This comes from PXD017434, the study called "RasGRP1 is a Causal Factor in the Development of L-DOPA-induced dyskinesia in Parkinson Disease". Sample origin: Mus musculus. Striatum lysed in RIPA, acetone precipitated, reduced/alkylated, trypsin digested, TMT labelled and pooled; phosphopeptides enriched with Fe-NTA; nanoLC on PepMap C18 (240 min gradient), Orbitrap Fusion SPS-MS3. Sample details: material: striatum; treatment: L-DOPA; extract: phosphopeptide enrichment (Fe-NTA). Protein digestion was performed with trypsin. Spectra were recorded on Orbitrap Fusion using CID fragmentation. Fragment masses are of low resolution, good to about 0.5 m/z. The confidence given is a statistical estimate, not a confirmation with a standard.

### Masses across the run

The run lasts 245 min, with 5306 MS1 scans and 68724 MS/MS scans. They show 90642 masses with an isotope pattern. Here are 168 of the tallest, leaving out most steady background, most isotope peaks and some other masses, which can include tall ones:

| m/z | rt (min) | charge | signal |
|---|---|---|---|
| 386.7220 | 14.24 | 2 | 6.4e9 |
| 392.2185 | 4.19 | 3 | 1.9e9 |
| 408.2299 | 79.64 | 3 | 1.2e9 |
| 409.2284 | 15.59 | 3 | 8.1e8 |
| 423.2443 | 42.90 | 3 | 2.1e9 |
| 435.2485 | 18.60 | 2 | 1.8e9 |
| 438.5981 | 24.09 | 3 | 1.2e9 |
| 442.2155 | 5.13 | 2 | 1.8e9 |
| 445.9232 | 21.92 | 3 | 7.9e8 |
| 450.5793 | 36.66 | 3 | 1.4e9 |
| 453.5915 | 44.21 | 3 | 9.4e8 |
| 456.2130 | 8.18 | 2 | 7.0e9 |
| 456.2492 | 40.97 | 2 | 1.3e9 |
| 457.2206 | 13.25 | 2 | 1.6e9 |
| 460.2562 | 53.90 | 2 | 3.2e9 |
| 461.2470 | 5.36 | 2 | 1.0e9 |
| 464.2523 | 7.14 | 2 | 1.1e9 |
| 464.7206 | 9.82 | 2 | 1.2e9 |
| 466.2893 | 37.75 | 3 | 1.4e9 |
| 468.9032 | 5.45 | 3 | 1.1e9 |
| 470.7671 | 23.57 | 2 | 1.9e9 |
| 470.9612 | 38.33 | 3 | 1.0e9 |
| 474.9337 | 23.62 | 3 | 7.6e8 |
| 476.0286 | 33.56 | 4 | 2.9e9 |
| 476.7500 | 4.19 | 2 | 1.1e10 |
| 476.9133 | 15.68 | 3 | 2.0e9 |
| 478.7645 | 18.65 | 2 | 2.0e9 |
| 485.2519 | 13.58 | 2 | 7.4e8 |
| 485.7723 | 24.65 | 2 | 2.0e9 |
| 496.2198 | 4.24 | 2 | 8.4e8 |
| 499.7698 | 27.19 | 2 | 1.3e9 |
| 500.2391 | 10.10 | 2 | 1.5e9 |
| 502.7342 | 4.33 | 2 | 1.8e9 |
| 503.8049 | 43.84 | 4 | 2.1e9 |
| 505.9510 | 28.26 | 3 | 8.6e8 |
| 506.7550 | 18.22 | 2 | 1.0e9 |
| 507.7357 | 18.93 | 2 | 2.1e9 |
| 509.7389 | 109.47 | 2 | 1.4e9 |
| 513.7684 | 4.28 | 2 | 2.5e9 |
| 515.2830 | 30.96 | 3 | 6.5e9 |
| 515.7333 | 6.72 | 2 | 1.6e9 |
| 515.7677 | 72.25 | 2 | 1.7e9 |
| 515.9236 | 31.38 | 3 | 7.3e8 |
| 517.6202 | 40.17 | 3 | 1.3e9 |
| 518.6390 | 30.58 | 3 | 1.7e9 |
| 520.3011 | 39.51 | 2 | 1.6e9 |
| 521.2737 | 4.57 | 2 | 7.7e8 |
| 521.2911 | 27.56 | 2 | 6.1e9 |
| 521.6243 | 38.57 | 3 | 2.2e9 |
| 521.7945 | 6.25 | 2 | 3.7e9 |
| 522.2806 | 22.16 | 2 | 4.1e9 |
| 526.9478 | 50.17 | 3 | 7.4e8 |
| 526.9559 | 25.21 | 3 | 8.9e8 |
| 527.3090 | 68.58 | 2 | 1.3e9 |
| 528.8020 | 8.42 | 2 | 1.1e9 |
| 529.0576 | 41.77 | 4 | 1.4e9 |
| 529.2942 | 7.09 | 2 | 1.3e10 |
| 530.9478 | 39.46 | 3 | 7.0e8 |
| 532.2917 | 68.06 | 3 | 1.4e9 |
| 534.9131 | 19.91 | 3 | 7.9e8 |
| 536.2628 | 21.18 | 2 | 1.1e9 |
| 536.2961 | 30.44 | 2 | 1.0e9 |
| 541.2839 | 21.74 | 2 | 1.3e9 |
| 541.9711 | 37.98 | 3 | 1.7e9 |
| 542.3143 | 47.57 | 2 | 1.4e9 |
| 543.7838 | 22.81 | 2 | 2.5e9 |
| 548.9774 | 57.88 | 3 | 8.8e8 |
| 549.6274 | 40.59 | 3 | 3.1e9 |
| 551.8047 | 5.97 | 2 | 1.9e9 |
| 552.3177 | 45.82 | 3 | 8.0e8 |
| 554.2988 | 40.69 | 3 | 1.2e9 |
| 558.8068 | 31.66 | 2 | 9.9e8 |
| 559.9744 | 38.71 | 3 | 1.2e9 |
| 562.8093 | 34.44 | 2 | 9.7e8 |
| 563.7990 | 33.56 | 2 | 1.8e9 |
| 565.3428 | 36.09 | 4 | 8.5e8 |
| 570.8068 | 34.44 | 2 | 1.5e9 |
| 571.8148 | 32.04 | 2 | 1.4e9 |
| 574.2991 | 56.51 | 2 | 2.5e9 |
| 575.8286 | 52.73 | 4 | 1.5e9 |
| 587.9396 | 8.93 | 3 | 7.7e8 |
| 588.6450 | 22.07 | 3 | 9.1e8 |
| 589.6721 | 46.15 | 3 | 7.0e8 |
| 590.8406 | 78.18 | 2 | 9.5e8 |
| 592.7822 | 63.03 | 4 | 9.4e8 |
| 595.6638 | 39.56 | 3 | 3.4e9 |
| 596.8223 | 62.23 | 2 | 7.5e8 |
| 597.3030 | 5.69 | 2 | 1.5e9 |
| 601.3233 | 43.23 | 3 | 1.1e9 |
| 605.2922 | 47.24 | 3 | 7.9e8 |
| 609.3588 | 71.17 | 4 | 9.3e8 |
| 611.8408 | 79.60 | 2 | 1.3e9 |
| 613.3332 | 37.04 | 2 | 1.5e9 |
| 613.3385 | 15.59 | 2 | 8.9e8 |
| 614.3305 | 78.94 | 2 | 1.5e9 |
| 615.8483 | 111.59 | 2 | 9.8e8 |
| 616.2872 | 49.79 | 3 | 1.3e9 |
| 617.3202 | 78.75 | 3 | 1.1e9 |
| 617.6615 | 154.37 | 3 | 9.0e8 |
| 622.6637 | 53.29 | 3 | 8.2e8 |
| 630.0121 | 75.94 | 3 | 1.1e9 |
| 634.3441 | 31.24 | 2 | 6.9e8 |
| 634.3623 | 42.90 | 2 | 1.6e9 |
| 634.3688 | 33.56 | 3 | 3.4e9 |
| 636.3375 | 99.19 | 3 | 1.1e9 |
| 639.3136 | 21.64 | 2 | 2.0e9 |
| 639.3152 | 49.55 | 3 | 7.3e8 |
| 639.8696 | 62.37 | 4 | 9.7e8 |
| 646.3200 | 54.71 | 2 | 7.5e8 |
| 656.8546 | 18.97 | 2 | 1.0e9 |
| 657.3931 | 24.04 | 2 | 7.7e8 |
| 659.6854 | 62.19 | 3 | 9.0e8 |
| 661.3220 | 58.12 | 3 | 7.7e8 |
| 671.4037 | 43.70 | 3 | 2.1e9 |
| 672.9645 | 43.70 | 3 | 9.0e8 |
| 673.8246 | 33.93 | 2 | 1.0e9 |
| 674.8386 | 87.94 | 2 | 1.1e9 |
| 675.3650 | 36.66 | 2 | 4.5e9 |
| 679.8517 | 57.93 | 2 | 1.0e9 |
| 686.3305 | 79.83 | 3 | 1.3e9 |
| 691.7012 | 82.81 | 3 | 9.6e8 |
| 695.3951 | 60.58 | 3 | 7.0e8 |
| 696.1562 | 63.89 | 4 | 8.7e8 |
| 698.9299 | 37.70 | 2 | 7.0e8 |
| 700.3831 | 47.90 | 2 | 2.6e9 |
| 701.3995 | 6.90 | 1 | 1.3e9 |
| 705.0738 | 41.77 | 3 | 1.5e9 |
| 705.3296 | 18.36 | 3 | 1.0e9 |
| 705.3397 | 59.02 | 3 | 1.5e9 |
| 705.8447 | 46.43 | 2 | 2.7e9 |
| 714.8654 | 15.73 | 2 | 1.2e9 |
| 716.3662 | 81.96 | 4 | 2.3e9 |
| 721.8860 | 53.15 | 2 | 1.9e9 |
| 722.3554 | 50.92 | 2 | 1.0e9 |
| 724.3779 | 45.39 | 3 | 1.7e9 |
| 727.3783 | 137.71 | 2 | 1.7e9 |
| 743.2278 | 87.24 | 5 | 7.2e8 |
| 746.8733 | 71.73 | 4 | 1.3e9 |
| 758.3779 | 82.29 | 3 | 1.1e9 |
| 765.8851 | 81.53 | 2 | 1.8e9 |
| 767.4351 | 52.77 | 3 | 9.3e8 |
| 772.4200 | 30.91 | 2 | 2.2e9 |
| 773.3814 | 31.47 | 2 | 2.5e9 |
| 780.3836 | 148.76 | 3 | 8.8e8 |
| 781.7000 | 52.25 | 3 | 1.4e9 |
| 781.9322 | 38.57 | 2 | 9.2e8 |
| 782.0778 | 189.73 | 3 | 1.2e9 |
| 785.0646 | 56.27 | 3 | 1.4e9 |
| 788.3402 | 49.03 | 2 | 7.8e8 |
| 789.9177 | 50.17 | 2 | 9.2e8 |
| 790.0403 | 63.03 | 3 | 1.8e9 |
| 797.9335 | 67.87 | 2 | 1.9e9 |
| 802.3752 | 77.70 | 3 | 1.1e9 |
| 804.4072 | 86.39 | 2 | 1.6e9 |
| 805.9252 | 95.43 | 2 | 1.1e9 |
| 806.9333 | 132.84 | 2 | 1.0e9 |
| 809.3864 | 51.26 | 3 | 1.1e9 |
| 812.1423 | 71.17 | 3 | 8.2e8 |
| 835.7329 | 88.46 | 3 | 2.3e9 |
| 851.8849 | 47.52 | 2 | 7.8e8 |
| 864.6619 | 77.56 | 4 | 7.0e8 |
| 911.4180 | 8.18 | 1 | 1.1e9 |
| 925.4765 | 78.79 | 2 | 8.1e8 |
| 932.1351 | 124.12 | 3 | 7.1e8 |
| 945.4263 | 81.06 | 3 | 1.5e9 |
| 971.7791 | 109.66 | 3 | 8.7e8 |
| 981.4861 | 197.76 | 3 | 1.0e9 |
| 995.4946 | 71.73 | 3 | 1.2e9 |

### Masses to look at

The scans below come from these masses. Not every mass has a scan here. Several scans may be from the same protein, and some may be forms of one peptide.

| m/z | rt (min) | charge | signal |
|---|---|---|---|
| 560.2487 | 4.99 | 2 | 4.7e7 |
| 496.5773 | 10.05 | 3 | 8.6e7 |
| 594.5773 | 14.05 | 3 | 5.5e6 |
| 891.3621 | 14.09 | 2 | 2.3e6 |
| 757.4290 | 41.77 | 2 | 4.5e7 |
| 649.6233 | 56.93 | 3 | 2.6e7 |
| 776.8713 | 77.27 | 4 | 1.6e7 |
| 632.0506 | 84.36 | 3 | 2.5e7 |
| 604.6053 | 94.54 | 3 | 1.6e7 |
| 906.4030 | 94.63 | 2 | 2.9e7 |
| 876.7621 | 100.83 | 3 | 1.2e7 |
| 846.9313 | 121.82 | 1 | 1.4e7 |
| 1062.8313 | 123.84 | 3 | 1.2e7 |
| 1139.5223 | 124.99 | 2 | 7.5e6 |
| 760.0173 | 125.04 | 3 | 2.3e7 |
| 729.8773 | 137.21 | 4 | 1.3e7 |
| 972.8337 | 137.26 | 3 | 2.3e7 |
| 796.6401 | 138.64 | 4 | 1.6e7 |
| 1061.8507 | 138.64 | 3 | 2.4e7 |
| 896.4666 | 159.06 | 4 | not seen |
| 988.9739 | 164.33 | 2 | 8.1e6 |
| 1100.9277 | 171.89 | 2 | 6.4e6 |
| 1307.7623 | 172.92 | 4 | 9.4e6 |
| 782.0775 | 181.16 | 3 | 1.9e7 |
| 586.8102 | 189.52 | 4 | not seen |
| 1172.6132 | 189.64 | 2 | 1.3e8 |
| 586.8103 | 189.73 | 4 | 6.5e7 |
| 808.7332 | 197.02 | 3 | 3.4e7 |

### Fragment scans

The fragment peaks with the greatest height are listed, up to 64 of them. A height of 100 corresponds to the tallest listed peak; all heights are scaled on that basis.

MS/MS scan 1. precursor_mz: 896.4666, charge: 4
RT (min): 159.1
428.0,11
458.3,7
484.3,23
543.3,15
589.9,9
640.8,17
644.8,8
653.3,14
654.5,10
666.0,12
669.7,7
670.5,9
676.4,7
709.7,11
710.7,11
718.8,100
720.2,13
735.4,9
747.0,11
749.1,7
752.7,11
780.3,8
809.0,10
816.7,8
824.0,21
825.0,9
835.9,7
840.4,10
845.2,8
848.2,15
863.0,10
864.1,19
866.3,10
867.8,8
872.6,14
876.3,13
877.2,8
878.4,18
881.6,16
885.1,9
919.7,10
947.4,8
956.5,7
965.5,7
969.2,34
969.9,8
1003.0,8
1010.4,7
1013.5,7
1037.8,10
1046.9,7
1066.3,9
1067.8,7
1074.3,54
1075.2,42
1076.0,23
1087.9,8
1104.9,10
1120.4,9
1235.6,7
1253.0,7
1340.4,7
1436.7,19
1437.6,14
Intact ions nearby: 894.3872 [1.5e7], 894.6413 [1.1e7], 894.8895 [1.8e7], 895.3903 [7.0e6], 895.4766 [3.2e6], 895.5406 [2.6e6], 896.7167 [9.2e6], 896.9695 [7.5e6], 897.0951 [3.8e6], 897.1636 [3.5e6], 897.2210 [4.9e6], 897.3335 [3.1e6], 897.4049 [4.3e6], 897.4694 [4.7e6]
ID: [+229.1629]-LEAPPSPSLGSGLGSK[+229.1629]PLPPYPTEPSS[+79.9663]PER [70%]; or [+229.1629]-LEAPPSPSLGSGLGSK[+229.1629]PLPPYPTEPS[+79.9663]SPER [20%]
Source protein: Capping protein, Arp2/3 and myosin-I linker protein 2 (Carmil2, Q3V3V9)
Peak annotations for the leading candidate:
m/z 718.8: b13 2+ or y12 2+
m/z 1074.3: b18 2+
m/z 969.2: b16 2+
m/z 824.0: y14 2+
m/z 1436.7: y12
m/z 881.6: y7
m/z 543.3: b3
m/z 1437.6: y12 iso1
m/z 735.4: y6-NH3
m/z 1003.0: y15 2+
m/z 965.5: y8-NH3
m/z 1253.0: b21 2+

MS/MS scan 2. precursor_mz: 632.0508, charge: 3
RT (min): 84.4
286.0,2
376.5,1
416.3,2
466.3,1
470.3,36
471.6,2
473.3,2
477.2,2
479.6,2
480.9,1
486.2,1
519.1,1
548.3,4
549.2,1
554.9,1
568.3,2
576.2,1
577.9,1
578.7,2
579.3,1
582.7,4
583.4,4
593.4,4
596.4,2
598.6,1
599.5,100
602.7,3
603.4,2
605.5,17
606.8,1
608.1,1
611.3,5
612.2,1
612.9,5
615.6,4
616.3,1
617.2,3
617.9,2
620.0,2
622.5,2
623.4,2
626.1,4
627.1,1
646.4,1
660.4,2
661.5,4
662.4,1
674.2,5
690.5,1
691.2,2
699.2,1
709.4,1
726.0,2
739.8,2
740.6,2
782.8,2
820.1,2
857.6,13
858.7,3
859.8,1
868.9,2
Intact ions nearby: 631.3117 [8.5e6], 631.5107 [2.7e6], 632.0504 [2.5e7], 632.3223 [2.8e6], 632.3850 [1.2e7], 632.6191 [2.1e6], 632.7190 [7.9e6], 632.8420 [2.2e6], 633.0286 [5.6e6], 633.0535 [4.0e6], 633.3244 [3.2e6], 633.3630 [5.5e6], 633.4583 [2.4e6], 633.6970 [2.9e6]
ID: [+229.1629]-SVPK[+229.1629]S[+79.9663]PVLATK[+229.1629] [99%]
Source protein: Solute carrier family 26 member 6 (Slc26a6, Q8CIW6)
Peak annotations:
m/z 599.5: parent-H3PO4 3+
m/z 470.3: b5-H3PO4 2+
m/z 857.6: y6
m/z 674.2: b8 2+
m/z 626.1: parent-H2O 3+
m/z 548.3: y3
m/z 661.5: y4
m/z 858.7: y6 iso1
m/z 662.4: y4 iso1
m/z 549.2: y3 iso1

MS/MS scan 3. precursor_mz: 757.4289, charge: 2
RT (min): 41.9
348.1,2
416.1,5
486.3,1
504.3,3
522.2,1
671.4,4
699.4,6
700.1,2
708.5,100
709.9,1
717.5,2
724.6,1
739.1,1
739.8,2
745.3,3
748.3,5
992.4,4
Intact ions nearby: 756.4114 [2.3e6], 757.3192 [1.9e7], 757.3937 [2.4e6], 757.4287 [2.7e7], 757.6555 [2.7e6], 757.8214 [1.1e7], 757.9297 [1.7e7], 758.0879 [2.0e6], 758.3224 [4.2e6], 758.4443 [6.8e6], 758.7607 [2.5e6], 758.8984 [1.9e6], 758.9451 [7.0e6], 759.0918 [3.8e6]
ID: [+229.1629]-K[+229.1629]VSTS[+79.9663]GQIR [25%]; or [+229.1629]-K[+229.1629]VS[+79.9663]TSGQIR [20%]; or [+229.1629]-K[+229.1629]VST[+79.9663]SGQIR [15%]
Source protein: Diacylglycerol kinase delta (Dgkd, E9PUQ8), if the peptide is right
Peak annotations for the leading candidate:
m/z 708.5: parent-H3PO4 2+
m/z 748.3: parent-H2O 2+
m/z 416.1: y3
m/z 745.3: a3

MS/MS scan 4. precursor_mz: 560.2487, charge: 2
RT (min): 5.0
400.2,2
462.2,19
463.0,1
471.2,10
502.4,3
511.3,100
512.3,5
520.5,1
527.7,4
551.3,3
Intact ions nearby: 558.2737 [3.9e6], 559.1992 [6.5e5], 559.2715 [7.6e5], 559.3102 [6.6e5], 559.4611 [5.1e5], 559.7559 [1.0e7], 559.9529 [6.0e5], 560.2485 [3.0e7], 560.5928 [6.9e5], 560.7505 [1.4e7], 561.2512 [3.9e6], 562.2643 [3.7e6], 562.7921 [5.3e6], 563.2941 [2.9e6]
ID: unidentified

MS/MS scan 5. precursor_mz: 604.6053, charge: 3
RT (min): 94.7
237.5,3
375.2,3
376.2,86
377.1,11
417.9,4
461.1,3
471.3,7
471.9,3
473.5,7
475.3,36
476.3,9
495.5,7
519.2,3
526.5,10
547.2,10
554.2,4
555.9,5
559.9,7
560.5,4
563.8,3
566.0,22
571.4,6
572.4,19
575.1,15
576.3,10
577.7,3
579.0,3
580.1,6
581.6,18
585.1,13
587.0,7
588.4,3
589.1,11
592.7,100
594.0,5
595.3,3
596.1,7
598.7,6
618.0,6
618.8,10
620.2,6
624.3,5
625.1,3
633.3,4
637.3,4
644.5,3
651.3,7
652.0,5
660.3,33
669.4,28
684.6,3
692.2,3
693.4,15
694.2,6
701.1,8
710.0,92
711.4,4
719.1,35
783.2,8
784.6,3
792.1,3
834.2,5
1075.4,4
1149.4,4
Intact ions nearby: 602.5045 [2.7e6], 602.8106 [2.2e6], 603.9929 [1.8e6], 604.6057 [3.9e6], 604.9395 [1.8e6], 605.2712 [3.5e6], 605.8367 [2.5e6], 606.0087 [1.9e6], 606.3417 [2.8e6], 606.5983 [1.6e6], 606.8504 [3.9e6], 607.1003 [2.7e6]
ID: [+229.1629]-FPEGS[+79.9663]DNS[+79.9663]NVK[+229.1629] [99%]
Source protein: Uncharacterized protein (Zfp85os, Q9CR93)
Peak annotations:
m/z 710.0: b10-H2O 2+
m/z 376.2: y1
m/z 475.3: y2
m/z 719.1: b10 2+
m/z 660.3: b4
m/z 669.4: b9 2+ or y10-H3PO4 2+
m/z 575.1: a3
m/z 585.1: b3-H2O
m/z 589.1: y3
m/z 476.3: y2 iso1
m/z 620.2: b9-H3PO4 2+

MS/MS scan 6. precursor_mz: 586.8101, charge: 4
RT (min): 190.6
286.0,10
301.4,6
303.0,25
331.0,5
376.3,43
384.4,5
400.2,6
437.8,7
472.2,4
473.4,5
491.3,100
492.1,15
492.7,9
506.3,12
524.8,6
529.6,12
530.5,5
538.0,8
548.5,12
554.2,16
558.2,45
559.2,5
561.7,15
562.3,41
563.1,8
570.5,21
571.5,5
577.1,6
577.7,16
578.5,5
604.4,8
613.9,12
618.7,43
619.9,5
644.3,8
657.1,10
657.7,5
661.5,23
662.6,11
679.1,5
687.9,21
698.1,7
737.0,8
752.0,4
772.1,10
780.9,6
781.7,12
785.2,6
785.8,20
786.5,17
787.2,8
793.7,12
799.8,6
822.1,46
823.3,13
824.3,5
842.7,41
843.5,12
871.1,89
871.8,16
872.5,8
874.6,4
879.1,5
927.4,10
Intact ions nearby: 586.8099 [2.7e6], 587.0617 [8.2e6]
ID: [+229.1629]-SLS[+79.9663]TSGESLYHVLGLDK[+229.1629] [45%]; or [+229.1629]-S[+79.9663]LSTSGESLYHVLGLDK[+229.1629] [20%]; or [+229.1629]-SLST[+79.9663]SGESLYHVLGLDK[+229.1629] [15%]; or [+229.1629]-SLSTSGES[+79.9663]LYHVLGLDK[+229.1629] [10%]
Source protein: DnaJ homolog subfamily C member 5 (Dnajc5, P60904)
Peak annotations for the leading candidate:
m/z 491.3: y2
m/z 871.1: b14 2+
m/z 822.1: b14-H3PO4 2+
m/z 376.3: y1
m/z 842.7: b13 2+ or b6
m/z 562.3: parent-H3PO4 4+
m/z 303.0: y3 2+
m/z 661.5: y4
m/z 785.8: b12 2+
m/z 793.7: b13-H3PO4 2+
m/z 662.6: y4 iso1
m/z 644.3: y9 2+
m/z 604.4: y3
m/z 473.4: y2-H2O
m/z 752.0: y11 2+
m/z 874.6: y14 2+

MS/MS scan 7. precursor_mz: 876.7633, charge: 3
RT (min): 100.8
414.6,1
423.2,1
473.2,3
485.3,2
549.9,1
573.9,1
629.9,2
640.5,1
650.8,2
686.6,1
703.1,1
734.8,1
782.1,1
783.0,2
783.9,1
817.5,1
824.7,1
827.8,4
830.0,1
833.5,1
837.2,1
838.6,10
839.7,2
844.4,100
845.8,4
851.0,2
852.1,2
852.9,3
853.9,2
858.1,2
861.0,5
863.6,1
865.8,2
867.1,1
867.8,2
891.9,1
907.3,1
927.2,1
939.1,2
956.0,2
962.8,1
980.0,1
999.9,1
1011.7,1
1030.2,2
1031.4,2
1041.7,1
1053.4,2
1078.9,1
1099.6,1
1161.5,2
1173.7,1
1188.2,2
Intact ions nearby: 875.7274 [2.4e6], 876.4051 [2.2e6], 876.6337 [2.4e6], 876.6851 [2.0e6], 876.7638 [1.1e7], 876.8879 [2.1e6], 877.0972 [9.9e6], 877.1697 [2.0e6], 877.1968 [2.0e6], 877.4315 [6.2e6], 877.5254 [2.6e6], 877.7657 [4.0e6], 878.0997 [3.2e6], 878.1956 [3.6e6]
ID: [+229.1629]-EAEAQAAMEANSEGS[+79.9663]LTRPK[+229.1629] [50%]; or [+229.1629]-EAEAQAAMEANSEGSLT[+79.9663]RPK[+229.1629] [35%]
Source protein: Complexin-1 (Cplx1, P63040)
Peak annotations for the leading candidate:
m/z 844.4: parent-H3PO4 3+
m/z 473.2: y2

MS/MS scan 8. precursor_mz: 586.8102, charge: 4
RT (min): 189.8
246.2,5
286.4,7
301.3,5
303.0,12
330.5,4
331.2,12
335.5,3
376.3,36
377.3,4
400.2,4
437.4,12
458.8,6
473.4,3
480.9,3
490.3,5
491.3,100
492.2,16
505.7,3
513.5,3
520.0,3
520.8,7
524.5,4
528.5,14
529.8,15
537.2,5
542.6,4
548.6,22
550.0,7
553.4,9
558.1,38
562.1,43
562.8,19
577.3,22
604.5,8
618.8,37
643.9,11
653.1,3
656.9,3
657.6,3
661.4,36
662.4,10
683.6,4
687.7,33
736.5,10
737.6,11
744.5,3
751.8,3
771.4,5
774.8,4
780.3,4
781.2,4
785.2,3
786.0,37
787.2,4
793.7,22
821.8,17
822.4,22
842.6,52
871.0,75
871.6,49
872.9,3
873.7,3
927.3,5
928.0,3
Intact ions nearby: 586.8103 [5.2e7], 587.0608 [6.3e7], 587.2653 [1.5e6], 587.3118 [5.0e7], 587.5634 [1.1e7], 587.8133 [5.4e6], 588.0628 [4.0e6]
ID: [+229.1629]-SLS[+79.9663]TSGESLYHVLGLDK[+229.1629] [40%]; or [+229.1629]-SLST[+79.9663]SGESLYHVLGLDK[+229.1629] [20%]; or [+229.1629]-S[+79.9663]LSTSGESLYHVLGLDK[+229.1629] [15%]; or [+229.1629]-SLSTSGES[+79.9663]LYHVLGLDK[+229.1629] [15%]
Source protein: DnaJ homolog subfamily C member 5 (Dnajc5, P60904)
Peak annotations for the leading candidate:
m/z 491.3: y2
m/z 871.0: b14 2+
m/z 842.6: b13 2+
m/z 562.1: parent-H3PO4 4+
m/z 786.0: b12 2+
m/z 618.8: b10-H3PO4 2+
m/z 661.4: y4
m/z 376.3: y1
m/z 687.7: y10 2+ or b11-H3PO4 2+
m/z 822.4: b14-H3PO4 2+
m/z 793.7: b13-H3PO4 2+
m/z 577.3: b9-H2O 2+ or y14-H2O 3+
m/z 492.2: y2 iso1
m/z 529.8: b8 2+
m/z 303.0: y3 2+
m/z 437.4: y6 2+ or b7-H3PO4 2+
m/z 331.2: y4 2+
m/z 643.9: y9 2+
m/z 662.4: y4 iso1
m/z 736.5: b11 2+
m/z 604.5: y3
m/z 377.3: y1 iso1
m/z 473.4: y2-H2O
m/z 480.9: b8-H3PO4 2+
m/z 744.5: b6-H3PO4

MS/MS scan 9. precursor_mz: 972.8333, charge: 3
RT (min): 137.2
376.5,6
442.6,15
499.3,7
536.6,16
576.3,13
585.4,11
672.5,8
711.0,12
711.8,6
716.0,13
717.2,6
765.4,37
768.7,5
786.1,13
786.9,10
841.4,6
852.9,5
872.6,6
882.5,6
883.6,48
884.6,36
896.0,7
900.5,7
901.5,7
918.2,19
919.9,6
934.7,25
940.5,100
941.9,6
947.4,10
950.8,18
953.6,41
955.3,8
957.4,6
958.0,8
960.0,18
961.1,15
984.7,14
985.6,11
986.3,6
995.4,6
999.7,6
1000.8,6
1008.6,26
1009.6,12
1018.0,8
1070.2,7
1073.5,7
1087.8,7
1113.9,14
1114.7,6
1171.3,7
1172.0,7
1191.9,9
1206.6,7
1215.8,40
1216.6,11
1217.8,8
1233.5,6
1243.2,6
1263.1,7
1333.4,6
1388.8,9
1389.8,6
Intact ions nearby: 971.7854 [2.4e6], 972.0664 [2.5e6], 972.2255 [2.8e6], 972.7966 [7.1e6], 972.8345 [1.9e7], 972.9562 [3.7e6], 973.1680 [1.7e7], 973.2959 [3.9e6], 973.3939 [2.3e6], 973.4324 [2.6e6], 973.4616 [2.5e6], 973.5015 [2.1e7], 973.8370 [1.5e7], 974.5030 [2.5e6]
ID: [+229.1629]-K[+229.1629]AGS[+79.9663]DGDIMDSSTETPPISIK[+229.1629] [85%]; or [+229.1629]-K[+229.1629]AGSDGDIMDSST[+79.9663]ETPPISIK[+229.1629] [5%]
Source protein: Capping protein, Arp2/3 and myosin-I linker protein 2 (Carmil2, Q3V3V9)
Peak annotations for the leading candidate:
m/z 940.5: parent-H3PO4 3+
m/z 883.6: y6
m/z 1008.6: b15-H2O 2+
m/z 918.2: b14-H3PO4 2+
m/z 536.6: b7-H3PO4 2+
m/z 442.6: y6 2+
m/z 984.7: y7
m/z 1113.9: y8
m/z 576.3: y3
m/z 716.0: b10-H3PO4 2+
m/z 985.6: y7 iso1
m/z 585.4: b7 2+
m/z 1388.8: y11
m/z 672.5: y4-NH3
m/z 958.0: b14-H2O 2+
m/z 499.3: b5 2+
m/z 1171.3: b18 2+
m/z 1389.8: y11 iso1
m/z 376.5: y1
m/z 882.5: b4
m/z 768.7: y5-H2O

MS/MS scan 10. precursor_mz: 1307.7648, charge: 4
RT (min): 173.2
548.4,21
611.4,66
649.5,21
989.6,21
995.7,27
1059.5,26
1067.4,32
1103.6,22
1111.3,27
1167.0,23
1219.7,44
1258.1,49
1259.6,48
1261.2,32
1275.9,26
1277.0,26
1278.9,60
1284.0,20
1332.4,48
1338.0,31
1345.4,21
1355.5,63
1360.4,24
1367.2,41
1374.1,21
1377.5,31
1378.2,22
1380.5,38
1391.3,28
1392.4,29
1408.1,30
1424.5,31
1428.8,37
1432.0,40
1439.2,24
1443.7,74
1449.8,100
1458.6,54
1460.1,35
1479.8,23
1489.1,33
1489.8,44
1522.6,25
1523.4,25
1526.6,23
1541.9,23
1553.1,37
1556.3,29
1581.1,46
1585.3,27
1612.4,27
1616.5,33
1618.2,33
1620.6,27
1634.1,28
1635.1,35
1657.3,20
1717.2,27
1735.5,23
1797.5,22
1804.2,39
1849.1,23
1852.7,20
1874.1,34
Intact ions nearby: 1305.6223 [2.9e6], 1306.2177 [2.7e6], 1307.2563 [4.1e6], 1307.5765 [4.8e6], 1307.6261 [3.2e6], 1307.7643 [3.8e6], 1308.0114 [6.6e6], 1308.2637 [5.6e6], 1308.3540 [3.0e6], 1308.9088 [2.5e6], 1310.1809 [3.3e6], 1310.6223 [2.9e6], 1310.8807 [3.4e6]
ID: no confident match

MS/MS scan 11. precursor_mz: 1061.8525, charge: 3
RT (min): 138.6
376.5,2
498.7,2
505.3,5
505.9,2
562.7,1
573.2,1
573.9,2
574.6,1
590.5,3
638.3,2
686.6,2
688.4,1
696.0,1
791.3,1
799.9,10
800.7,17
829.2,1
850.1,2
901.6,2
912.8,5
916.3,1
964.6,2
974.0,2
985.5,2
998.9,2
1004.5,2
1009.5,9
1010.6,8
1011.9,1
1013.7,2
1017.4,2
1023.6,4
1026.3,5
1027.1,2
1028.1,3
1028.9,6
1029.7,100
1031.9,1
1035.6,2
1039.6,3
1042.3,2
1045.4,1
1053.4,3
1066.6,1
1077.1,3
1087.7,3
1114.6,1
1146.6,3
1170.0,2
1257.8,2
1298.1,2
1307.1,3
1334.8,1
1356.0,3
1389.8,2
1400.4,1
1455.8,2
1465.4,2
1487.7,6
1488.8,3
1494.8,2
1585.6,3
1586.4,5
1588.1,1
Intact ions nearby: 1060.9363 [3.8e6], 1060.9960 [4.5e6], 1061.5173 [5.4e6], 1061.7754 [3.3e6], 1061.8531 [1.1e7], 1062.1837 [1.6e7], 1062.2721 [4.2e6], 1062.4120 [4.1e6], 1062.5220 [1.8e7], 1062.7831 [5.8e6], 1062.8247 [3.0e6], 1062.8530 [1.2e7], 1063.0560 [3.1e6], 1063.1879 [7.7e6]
ID: [+229.1629]-TEEVEVES[+79.9663]EEDPILEHPPENPVK[+229.1629] [99%]
Source protein: Protein IMPACT (Impact, O55091)
Peak annotations:
m/z 799.9: y12 2+
m/z 1009.5: y7
m/z 1487.7: b11-H3PO4
m/z 505.3: y7 2+
m/z 1488.8: b11-H3PO4 iso1
m/z 1585.6: b11
m/z 1146.6: y8
m/z 1087.7: b17-H3PO4 2+
m/z 1356.0: b22-H3PO4 2+
m/z 638.3: y9 2+

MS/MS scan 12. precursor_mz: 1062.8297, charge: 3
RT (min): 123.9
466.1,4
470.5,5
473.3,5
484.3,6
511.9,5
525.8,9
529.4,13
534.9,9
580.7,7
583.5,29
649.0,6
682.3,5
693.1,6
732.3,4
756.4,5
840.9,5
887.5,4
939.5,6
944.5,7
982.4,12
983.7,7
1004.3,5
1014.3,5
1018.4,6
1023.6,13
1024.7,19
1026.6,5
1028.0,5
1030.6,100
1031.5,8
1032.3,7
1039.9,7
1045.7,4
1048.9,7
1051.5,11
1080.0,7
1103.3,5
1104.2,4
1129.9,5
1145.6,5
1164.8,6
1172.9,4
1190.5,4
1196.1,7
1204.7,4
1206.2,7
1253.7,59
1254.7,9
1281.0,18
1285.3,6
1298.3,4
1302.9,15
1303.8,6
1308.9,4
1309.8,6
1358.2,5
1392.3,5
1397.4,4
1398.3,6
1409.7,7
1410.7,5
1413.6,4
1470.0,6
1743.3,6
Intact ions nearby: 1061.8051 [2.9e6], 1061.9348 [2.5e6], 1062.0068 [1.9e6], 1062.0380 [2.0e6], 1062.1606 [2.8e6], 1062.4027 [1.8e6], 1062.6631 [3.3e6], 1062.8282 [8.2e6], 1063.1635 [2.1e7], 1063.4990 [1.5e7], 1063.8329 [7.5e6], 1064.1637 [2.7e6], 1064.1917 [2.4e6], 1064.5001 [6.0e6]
ID: [+229.1629]-DQPPEADGQELPLEASDPESRS[+79.9663]PLSGR [80%]; or [+229.1629]-DQPPEADGQELPLEASDPES[+79.9663]RSPLSGR [15%]
Source protein: Calcium/calmodulin-dependent protein kinase kinase 2 (Camkk2, Q8C078)
Peak annotations for the leading candidate:
m/z 1030.6: parent-H3PO4 3+
m/z 583.5: y10 2+
m/z 1281.0: b22-H3PO4 2+
m/z 529.4: y5
m/z 982.4: b7
m/z 1051.5: y9-NH3 or b18-H2O 2+
m/z 525.8: y9-H2O 2+
m/z 1196.1: y22 2+
m/z 1409.7: b11
m/z 939.5: y8
m/z 1103.3: y20 2+
m/z 473.3: b2
m/z 1410.7: b11 iso1

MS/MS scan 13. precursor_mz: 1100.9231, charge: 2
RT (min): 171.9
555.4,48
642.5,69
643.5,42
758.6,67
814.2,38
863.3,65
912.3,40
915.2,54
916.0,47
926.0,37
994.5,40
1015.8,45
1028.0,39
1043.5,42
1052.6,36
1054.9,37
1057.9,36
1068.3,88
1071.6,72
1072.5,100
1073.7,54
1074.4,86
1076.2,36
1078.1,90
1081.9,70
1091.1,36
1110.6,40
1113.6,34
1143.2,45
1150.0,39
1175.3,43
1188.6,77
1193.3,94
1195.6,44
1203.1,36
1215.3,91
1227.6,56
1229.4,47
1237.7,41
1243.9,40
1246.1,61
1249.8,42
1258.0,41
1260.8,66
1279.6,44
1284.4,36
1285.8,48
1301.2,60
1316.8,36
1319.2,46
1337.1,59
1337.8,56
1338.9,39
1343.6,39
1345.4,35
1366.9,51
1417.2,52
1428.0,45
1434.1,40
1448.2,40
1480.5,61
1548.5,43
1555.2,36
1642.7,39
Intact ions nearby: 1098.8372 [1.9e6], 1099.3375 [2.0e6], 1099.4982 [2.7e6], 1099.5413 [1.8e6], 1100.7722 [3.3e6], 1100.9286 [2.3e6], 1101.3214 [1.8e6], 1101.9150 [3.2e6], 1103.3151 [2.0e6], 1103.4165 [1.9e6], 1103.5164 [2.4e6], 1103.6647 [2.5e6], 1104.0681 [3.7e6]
ID: no peptide assigned

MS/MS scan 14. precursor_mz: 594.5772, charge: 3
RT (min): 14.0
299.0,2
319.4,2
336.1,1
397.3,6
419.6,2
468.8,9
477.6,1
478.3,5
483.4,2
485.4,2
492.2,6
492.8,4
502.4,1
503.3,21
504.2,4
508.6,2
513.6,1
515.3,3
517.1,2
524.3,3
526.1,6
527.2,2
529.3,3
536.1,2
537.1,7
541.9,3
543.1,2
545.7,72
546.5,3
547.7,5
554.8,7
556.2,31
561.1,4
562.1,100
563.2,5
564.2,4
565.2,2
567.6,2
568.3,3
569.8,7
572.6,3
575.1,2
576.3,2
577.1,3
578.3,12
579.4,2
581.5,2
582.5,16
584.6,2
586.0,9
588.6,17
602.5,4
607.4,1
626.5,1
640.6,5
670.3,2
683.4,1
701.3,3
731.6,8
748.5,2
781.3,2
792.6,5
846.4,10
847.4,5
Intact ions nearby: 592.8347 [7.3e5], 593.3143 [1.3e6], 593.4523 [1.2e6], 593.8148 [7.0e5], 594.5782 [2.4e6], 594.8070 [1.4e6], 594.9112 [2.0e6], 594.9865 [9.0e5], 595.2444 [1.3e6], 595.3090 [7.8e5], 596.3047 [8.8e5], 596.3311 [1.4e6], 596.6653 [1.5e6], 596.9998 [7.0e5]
ID: [+229.1629]-GEGEEDHES[+79.9663]PSSGR [95%]
Source protein: E3 ubiquitin-protein ligase RNF146 (Rnf146, Q9CZW6)
Peak annotations:
m/z 562.1: parent-H3PO4 3+
m/z 503.3: y5
m/z 588.6: parent-H2O 3+
m/z 582.5: y10-NH3 2+
m/z 846.4: b6
m/z 468.8: y8 2+
m/z 847.4: b6 iso1
m/z 504.2: y5 iso1
m/z 701.3: y7-H3PO4
m/z 670.3: y6

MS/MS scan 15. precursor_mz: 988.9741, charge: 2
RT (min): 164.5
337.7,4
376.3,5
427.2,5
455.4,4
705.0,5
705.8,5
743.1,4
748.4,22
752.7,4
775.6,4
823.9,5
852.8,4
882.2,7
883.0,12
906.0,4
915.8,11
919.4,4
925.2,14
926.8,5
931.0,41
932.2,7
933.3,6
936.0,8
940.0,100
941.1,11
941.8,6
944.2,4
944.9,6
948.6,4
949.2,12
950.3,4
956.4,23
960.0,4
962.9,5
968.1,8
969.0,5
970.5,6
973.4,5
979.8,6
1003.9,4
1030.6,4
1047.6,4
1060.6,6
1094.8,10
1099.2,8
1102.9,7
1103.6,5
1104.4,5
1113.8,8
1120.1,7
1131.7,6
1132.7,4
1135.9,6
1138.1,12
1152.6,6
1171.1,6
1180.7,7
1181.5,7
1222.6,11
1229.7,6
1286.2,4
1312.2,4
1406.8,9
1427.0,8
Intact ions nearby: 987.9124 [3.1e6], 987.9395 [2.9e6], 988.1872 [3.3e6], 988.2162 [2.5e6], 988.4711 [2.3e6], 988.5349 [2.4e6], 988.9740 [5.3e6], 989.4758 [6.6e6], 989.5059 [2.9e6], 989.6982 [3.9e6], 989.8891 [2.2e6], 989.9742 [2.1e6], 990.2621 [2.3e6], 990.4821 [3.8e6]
ID: [+229.1629]-S[+79.9663]SSTSDILEPFTVER [25%]; or [+229.1629]-SSS[+79.9663]TSDILEPFTVER [15%]; or [+229.1629]-SS[+79.9663]STSDILEPFTVER [10%]; or [+229.1629]-SSSTS[+79.9663]DILEPFTVER [5%]
Source protein: Ral GTPase-activating protein subunit alpha-1 (Ralgapa1, Q6GYP7), if the peptide is right
Peak annotations for the leading candidate:
m/z 940.0: parent-H3PO4 2+
m/z 748.4: y6
m/z 1406.8: y12
m/z 1229.7: b9
m/z 1131.7: b9-H3PO4
m/z 1103.6: y9
m/z 1104.4: y9 iso1
m/z 1132.7: b9-H3PO4 iso1

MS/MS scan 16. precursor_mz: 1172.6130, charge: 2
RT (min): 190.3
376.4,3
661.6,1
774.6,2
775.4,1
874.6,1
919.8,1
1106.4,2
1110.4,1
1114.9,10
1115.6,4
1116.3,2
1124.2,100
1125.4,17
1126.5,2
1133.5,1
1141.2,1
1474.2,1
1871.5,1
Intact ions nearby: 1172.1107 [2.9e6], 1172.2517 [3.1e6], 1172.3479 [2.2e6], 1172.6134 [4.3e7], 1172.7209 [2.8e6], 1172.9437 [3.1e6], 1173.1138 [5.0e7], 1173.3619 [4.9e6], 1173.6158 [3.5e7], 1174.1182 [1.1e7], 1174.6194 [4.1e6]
ID: [+229.1629]-SLS[+79.9663]TSGESLYHVLGLDK[+229.1629] [30%]; or [+229.1629]-S[+79.9663]LSTSGESLYHVLGLDK[+229.1629] [30%]; or [+229.1629]-SLSTSGES[+79.9663]LYHVLGLDK[+229.1629] [10%]; or [+229.1629]-SLSTSGESLY[+79.9663]HVLGLDK[+229.1629] [5%]
Source protein: DnaJ homolog subfamily C member 5 (Dnajc5, P60904), if the peptide is right
Peak annotations for the leading candidate:
m/z 376.4: y1
m/z 774.6: y5
m/z 661.6: y4

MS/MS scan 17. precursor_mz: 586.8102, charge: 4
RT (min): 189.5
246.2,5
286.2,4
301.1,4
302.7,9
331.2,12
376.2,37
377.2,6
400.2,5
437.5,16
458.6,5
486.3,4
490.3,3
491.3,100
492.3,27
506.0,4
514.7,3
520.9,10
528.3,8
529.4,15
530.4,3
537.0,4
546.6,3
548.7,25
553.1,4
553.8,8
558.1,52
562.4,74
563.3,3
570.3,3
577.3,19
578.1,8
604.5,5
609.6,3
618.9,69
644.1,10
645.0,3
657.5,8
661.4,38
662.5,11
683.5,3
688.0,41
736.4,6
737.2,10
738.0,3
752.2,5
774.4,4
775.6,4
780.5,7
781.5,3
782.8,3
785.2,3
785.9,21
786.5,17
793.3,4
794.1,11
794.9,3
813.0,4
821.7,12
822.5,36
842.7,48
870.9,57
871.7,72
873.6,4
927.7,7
ID: [+229.1629]-SLS[+79.9663]TSGESLYHVLGLDK[+229.1629] [35%]; or [+229.1629]-S[+79.9663]LSTSGESLYHVLGLDK[+229.1629] [20%]; or [+229.1629]-SLSTS[+79.9663]GESLYHVLGLDK[+229.1629] [20%]; or [+229.1629]-SLST[+79.9663]SGESLYHVLGLDK[+229.1629] [15%]
Source protein: DnaJ homolog subfamily C member 5 (Dnajc5, P60904)
Peak annotations for the leading candidate:
m/z 491.3: y2
m/z 562.4: parent-H3PO4 4+
m/z 618.9: b10-H3PO4 2+
m/z 870.9: b14 2+
m/z 842.7: b13 2+
m/z 661.4: y4
m/z 376.2: y1
m/z 492.3: y2 iso1
m/z 785.9: b12 2+
m/z 577.3: b9-H2O 2+ or y14-H2O 3+
m/z 437.5: y6 2+ or b7-H3PO4 2+
m/z 331.2: y4 2+
m/z 662.5: y4 iso1
m/z 737.2: b12-H3PO4 2+
m/z 644.1: y9 2+
m/z 520.9: y12 3+ or b8-H2O 2+
m/z 302.7: y3 2+
m/z 780.5: y12 2+
m/z 927.7: b15 2+
m/z 377.2: y1 iso1
m/z 736.4: b11 2+
m/z 604.5: y3
m/z 774.4: y5

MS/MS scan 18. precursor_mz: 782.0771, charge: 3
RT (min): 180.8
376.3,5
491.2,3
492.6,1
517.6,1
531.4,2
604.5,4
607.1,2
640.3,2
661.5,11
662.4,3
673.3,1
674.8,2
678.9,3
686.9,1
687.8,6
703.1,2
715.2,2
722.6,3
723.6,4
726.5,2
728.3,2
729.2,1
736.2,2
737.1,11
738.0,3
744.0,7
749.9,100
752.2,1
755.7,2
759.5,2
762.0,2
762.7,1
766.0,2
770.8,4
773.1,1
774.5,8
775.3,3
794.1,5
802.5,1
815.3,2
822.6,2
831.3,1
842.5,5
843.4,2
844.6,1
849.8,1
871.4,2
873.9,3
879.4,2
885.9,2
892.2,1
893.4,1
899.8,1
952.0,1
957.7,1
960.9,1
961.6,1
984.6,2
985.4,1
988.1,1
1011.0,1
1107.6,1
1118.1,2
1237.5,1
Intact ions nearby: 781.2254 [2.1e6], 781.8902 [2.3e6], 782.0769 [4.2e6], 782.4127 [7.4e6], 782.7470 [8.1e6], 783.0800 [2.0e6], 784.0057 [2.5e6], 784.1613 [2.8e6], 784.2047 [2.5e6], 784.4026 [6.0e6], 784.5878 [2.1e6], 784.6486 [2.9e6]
ID: [+229.1629]-SLSTSGES[+79.9663]LYHVLGLDK[+229.1629] [35%]; or [+229.1629]-SLSTSGESLY[+79.9663]HVLGLDK[+229.1629] [20%]; or [+229.1629]-SLSTS[+79.9663]GESLYHVLGLDK[+229.1629] [20%]; or [+229.1629]-SLST[+79.9663]SGESLYHVLGLDK[+229.1629] [10%]
Source protein: DnaJ homolog subfamily C member 5 (Dnajc5, P60904)
Peak annotations for the leading candidate:
m/z 749.9: parent-H3PO4 3+
m/z 737.1: b12-H3PO4 2+
m/z 661.5: y4
m/z 774.5: y5
m/z 687.8: b11-H3PO4 2+
m/z 842.5: b13 2+
m/z 376.3: y1
m/z 604.5: y3
m/z 662.4: y4 iso1
m/z 491.2: y2

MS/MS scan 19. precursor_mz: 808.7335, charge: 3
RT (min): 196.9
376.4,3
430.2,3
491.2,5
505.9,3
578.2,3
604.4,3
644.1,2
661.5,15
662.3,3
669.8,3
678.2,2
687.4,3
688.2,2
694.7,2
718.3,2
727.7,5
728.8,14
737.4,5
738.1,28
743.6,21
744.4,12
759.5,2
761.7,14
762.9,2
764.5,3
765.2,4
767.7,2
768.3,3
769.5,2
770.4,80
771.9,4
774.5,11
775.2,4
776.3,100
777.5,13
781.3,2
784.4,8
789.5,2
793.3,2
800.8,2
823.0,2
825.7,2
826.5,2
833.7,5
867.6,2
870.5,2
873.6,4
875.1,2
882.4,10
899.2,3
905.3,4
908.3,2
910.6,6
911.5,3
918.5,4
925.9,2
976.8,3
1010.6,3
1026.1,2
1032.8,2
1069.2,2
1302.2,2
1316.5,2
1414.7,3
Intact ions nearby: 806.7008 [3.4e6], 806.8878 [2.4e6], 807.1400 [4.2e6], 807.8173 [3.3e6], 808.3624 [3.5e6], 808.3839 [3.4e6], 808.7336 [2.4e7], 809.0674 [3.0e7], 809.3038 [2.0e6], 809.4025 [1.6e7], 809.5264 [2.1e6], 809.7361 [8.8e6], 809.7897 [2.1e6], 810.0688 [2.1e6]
ID: [+229.1629]-SLSTS[+79.9663]GES[+79.9663]LYHVLGLDK[+229.1629] [35%]; or [+229.1629]-SLST[+79.9663]SGES[+79.9663]LYHVLGLDK[+229.1629] [25%]; or [+229.1629]-SLS[+79.9663]TSGES[+79.9663]LYHVLGLDK[+229.1629] [20%]
Source protein: DnaJ homolog subfamily C member 5 (Dnajc5, P60904), if the peptide is right
Peak annotations for the leading candidate:
m/z 776.3: parent-H3PO4 3+
m/z 661.5: y4
m/z 774.5: y5
m/z 882.4: b13 2+
m/z 833.7: b13-H3PO4 2+
m/z 491.2: y2
m/z 918.5: b15-H3PO4 2+
m/z 430.2: b2
m/z 604.4: y3
m/z 687.4: b5-H3PO4
m/z 505.9: y7 2+
m/z 1414.7: b10
m/z 376.4: y1
m/z 1010.6: y7
m/z 1316.5: b10-H3PO4

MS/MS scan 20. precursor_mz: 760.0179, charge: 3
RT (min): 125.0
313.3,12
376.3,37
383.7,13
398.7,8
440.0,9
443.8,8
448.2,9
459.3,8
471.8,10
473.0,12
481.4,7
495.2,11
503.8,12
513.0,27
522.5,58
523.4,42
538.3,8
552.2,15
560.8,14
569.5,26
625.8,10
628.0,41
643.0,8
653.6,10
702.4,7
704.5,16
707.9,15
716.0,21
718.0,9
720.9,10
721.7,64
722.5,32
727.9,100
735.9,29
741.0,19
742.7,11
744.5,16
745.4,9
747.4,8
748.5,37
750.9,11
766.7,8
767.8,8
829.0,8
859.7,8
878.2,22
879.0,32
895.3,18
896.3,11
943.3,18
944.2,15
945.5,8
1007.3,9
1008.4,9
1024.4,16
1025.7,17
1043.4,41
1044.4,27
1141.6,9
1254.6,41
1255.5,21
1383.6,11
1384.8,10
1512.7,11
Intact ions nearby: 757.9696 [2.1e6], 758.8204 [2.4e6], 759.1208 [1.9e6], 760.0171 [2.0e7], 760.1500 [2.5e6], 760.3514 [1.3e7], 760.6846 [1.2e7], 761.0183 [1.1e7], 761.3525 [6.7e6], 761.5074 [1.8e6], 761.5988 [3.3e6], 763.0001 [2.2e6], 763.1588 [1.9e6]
ID: [+229.1629]-DVEMGNS[+79.9663]VIEENEM[+15.9949]K[+229.1629] [99%]
Source protein: Excitatory amino acid transporter 1 (Slc1a3, P56564)
Peak annotations:
m/z 727.9: parent-H3PO4 3+
m/z 1043.4: b8-H3PO4
m/z 628.0: b9 2+
m/z 1254.6: b9
m/z 376.3: y1
m/z 513.0: y6 2+ or b7-H2O 2+
m/z 1044.4: b8-H3PO4 iso1
m/z 569.5: y7 2+
m/z 1255.5: b9 iso1
m/z 895.3: y5
m/z 1024.4: y6 or b7-H2O
m/z 704.5: b4
m/z 707.9: b11-H3PO4 2+
m/z 383.7: y4 2+
m/z 473.0: b7-H3PO4 2+
m/z 1512.7: b11
m/z 896.3: y5 iso1
m/z 1383.6: b10
m/z 1384.8: b10 iso1
m/z 653.6: y9-H3PO4 2+
m/z 1141.6: b8
m/z 766.7: y4
m/z 702.4: y9 2+

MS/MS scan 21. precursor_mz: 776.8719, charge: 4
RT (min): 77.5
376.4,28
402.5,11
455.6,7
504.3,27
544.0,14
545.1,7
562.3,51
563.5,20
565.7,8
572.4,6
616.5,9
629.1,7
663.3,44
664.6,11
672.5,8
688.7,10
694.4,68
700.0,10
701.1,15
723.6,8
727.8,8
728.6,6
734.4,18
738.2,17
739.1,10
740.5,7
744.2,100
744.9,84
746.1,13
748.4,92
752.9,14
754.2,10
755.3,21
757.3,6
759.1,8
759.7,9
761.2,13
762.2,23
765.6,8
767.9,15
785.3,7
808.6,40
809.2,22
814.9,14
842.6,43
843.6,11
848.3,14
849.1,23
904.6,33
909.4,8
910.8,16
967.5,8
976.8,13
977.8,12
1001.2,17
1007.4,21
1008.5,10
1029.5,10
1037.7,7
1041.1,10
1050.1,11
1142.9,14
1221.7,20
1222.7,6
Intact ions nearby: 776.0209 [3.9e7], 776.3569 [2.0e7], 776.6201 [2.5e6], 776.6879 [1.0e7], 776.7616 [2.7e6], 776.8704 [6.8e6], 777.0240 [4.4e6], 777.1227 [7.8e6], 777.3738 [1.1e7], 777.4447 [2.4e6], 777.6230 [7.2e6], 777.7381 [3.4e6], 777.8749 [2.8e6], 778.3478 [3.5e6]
ID: [+229.1629]-THS[+79.9663]VSADPSC[+57.0215]RPGPGGQGPESATWK[+229.1629] [35%]; or [+229.1629]-THSVS[+79.9663]ADPSC[+57.0215]RPGPGGQGPESATWK[+229.1629] [35%]; or [+229.1629]-T[+79.9663]HSVSADPSC[+57.0215]RPGPGGQGPESATWK[+229.1629] [20%]
Source protein: Capping protein, Arp2/3 and myosin-I linker protein 2 (Carmil2, Q3V3V9)
Peak annotations for the leading candidate:
m/z 562.3: y2
m/z 663.3: y3
m/z 376.4: y1
m/z 762.2: b20 3+ or y20 3+
m/z 1007.4: b7
m/z 1221.7: b22 2+
m/z 563.5: y2 iso1
m/z 734.4: y4
m/z 1001.2: y17 2+ or b17 2+
m/z 814.9: b22 3+
m/z 1142.9: y20 2+ or b20 2+
m/z 754.2: b12-H3PO4 2+ or b11 2+
m/z 1008.5: b7 iso1
m/z 909.4: b7-H3PO4
m/z 455.6: b7-H3PO4 2+

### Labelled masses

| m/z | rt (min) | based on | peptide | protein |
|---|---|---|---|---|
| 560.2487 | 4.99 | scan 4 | unknown | - |
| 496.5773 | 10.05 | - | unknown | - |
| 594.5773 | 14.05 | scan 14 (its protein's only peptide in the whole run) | [+229.1629]-GEGEEDHES[+79.9663]PSSGR | Rnf146 (rests on one peptide) |
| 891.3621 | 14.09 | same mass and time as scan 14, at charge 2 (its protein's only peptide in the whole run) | [+229.1629]-GEGEEDHES[+79.9663]PSSGR | Rnf146 (rests on one peptide) |
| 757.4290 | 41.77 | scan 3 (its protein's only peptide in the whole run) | [+229.1629]-K[+229.1629]VSTS[+79.9663]GQIR (only a guess) | Dgkd, if the peptide is right (rests on one peptide) |
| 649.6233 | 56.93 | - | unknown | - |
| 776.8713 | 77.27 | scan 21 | [+229.1629]-THS[+79.9663]VSADPSC[+57.0215]RPGPGGQGPESATWK[+229.1629] (site uncertain) | Carmil2 |
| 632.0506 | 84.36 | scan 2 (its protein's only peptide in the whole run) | [+229.1629]-SVPK[+229.1629]S[+79.9663]PVLATK[+229.1629] | Slc26a6 (rests on one peptide) |
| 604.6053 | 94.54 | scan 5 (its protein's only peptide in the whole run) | [+229.1629]-FPEGS[+79.9663]DNS[+79.9663]NVK[+229.1629] | Zfp85os (rests on one peptide) |
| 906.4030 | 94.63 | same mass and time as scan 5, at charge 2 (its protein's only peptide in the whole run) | [+229.1629]-FPEGS[+79.9663]DNS[+79.9663]NVK[+229.1629] | Zfp85os (rests on one peptide) |
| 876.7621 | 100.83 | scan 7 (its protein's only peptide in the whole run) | [+229.1629]-EAEAQAAMEANSEGS[+79.9663]LTRPK[+229.1629] (site uncertain) | Cplx1 (rests on one peptide) |
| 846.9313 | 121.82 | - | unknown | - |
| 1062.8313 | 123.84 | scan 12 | [+229.1629]-DQPPEADGQELPLEASDPESRS[+79.9663]PLSGR (site uncertain) | Camkk2 |
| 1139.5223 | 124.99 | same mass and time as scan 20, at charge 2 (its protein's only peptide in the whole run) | [+229.1629]-DVEMGNS[+79.9663]VIEENEM[+15.9949]K[+229.1629] | Slc1a3 (rests on one peptide) |
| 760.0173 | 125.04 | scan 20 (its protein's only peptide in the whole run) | [+229.1629]-DVEMGNS[+79.9663]VIEENEM[+15.9949]K[+229.1629] | Slc1a3 (rests on one peptide) |
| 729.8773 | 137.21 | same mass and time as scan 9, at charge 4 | [+229.1629]-K[+229.1629]AGS[+79.9663]DGDIMDSSTETPPISIK[+229.1629] (site uncertain) | Carmil2 |
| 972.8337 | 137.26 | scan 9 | [+229.1629]-K[+229.1629]AGS[+79.9663]DGDIMDSSTETPPISIK[+229.1629] (site uncertain) | Carmil2 |
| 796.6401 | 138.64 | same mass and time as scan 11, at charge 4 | [+229.1629]-TEEVEVES[+79.9663]EEDPILEHPPENPVK[+229.1629] | Impact |
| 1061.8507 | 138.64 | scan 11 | [+229.1629]-TEEVEVES[+79.9663]EEDPILEHPPENPVK[+229.1629] | Impact |
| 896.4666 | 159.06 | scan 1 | [+229.1629]-LEAPPSPSLGSGLGSK[+229.1629]PLPPYPTEPSS[+79.9663]PER (site uncertain) | Carmil2 |
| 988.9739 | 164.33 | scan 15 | [+229.1629]-S[+79.9663]SSTSDILEPFTVER (only a guess) | Ralgapa1, if the peptide is right |
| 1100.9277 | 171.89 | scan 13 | unknown | - |
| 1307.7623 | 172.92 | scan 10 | unknown | - |
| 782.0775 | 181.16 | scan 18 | [+229.1629]-SLSTSGES[+79.9663]LYHVLGLDK[+229.1629] (site uncertain) | Dnajc5 |
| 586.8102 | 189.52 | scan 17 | [+229.1629]-SLS[+79.9663]TSGESLYHVLGLDK[+229.1629] (site uncertain) | Dnajc5 |
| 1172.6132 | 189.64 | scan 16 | [+229.1629]-SLS[+79.9663]TSGESLYHVLGLDK[+229.1629] (only a guess) | Dnajc5, if the peptide is right |
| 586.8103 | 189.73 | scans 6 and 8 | [+229.1629]-SLS[+79.9663]TSGESLYHVLGLDK[+229.1629] (site uncertain) | Dnajc5 |
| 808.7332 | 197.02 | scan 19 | [+229.1629]-SLSTS[+79.9663]GES[+79.9663]LYHVLGLDK[+229.1629] (only a guess) | Dnajc5, if the peptide is right |

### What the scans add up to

- Scans 1, 9 and 21: 3 peptides of Capping protein, Arp2/3 and myosin-I linker protein 2 (Carmil2, Q3V3V9). These scans cover residues 1131-1151, 1154-1178 and 1251-1280 of its 1296 residues.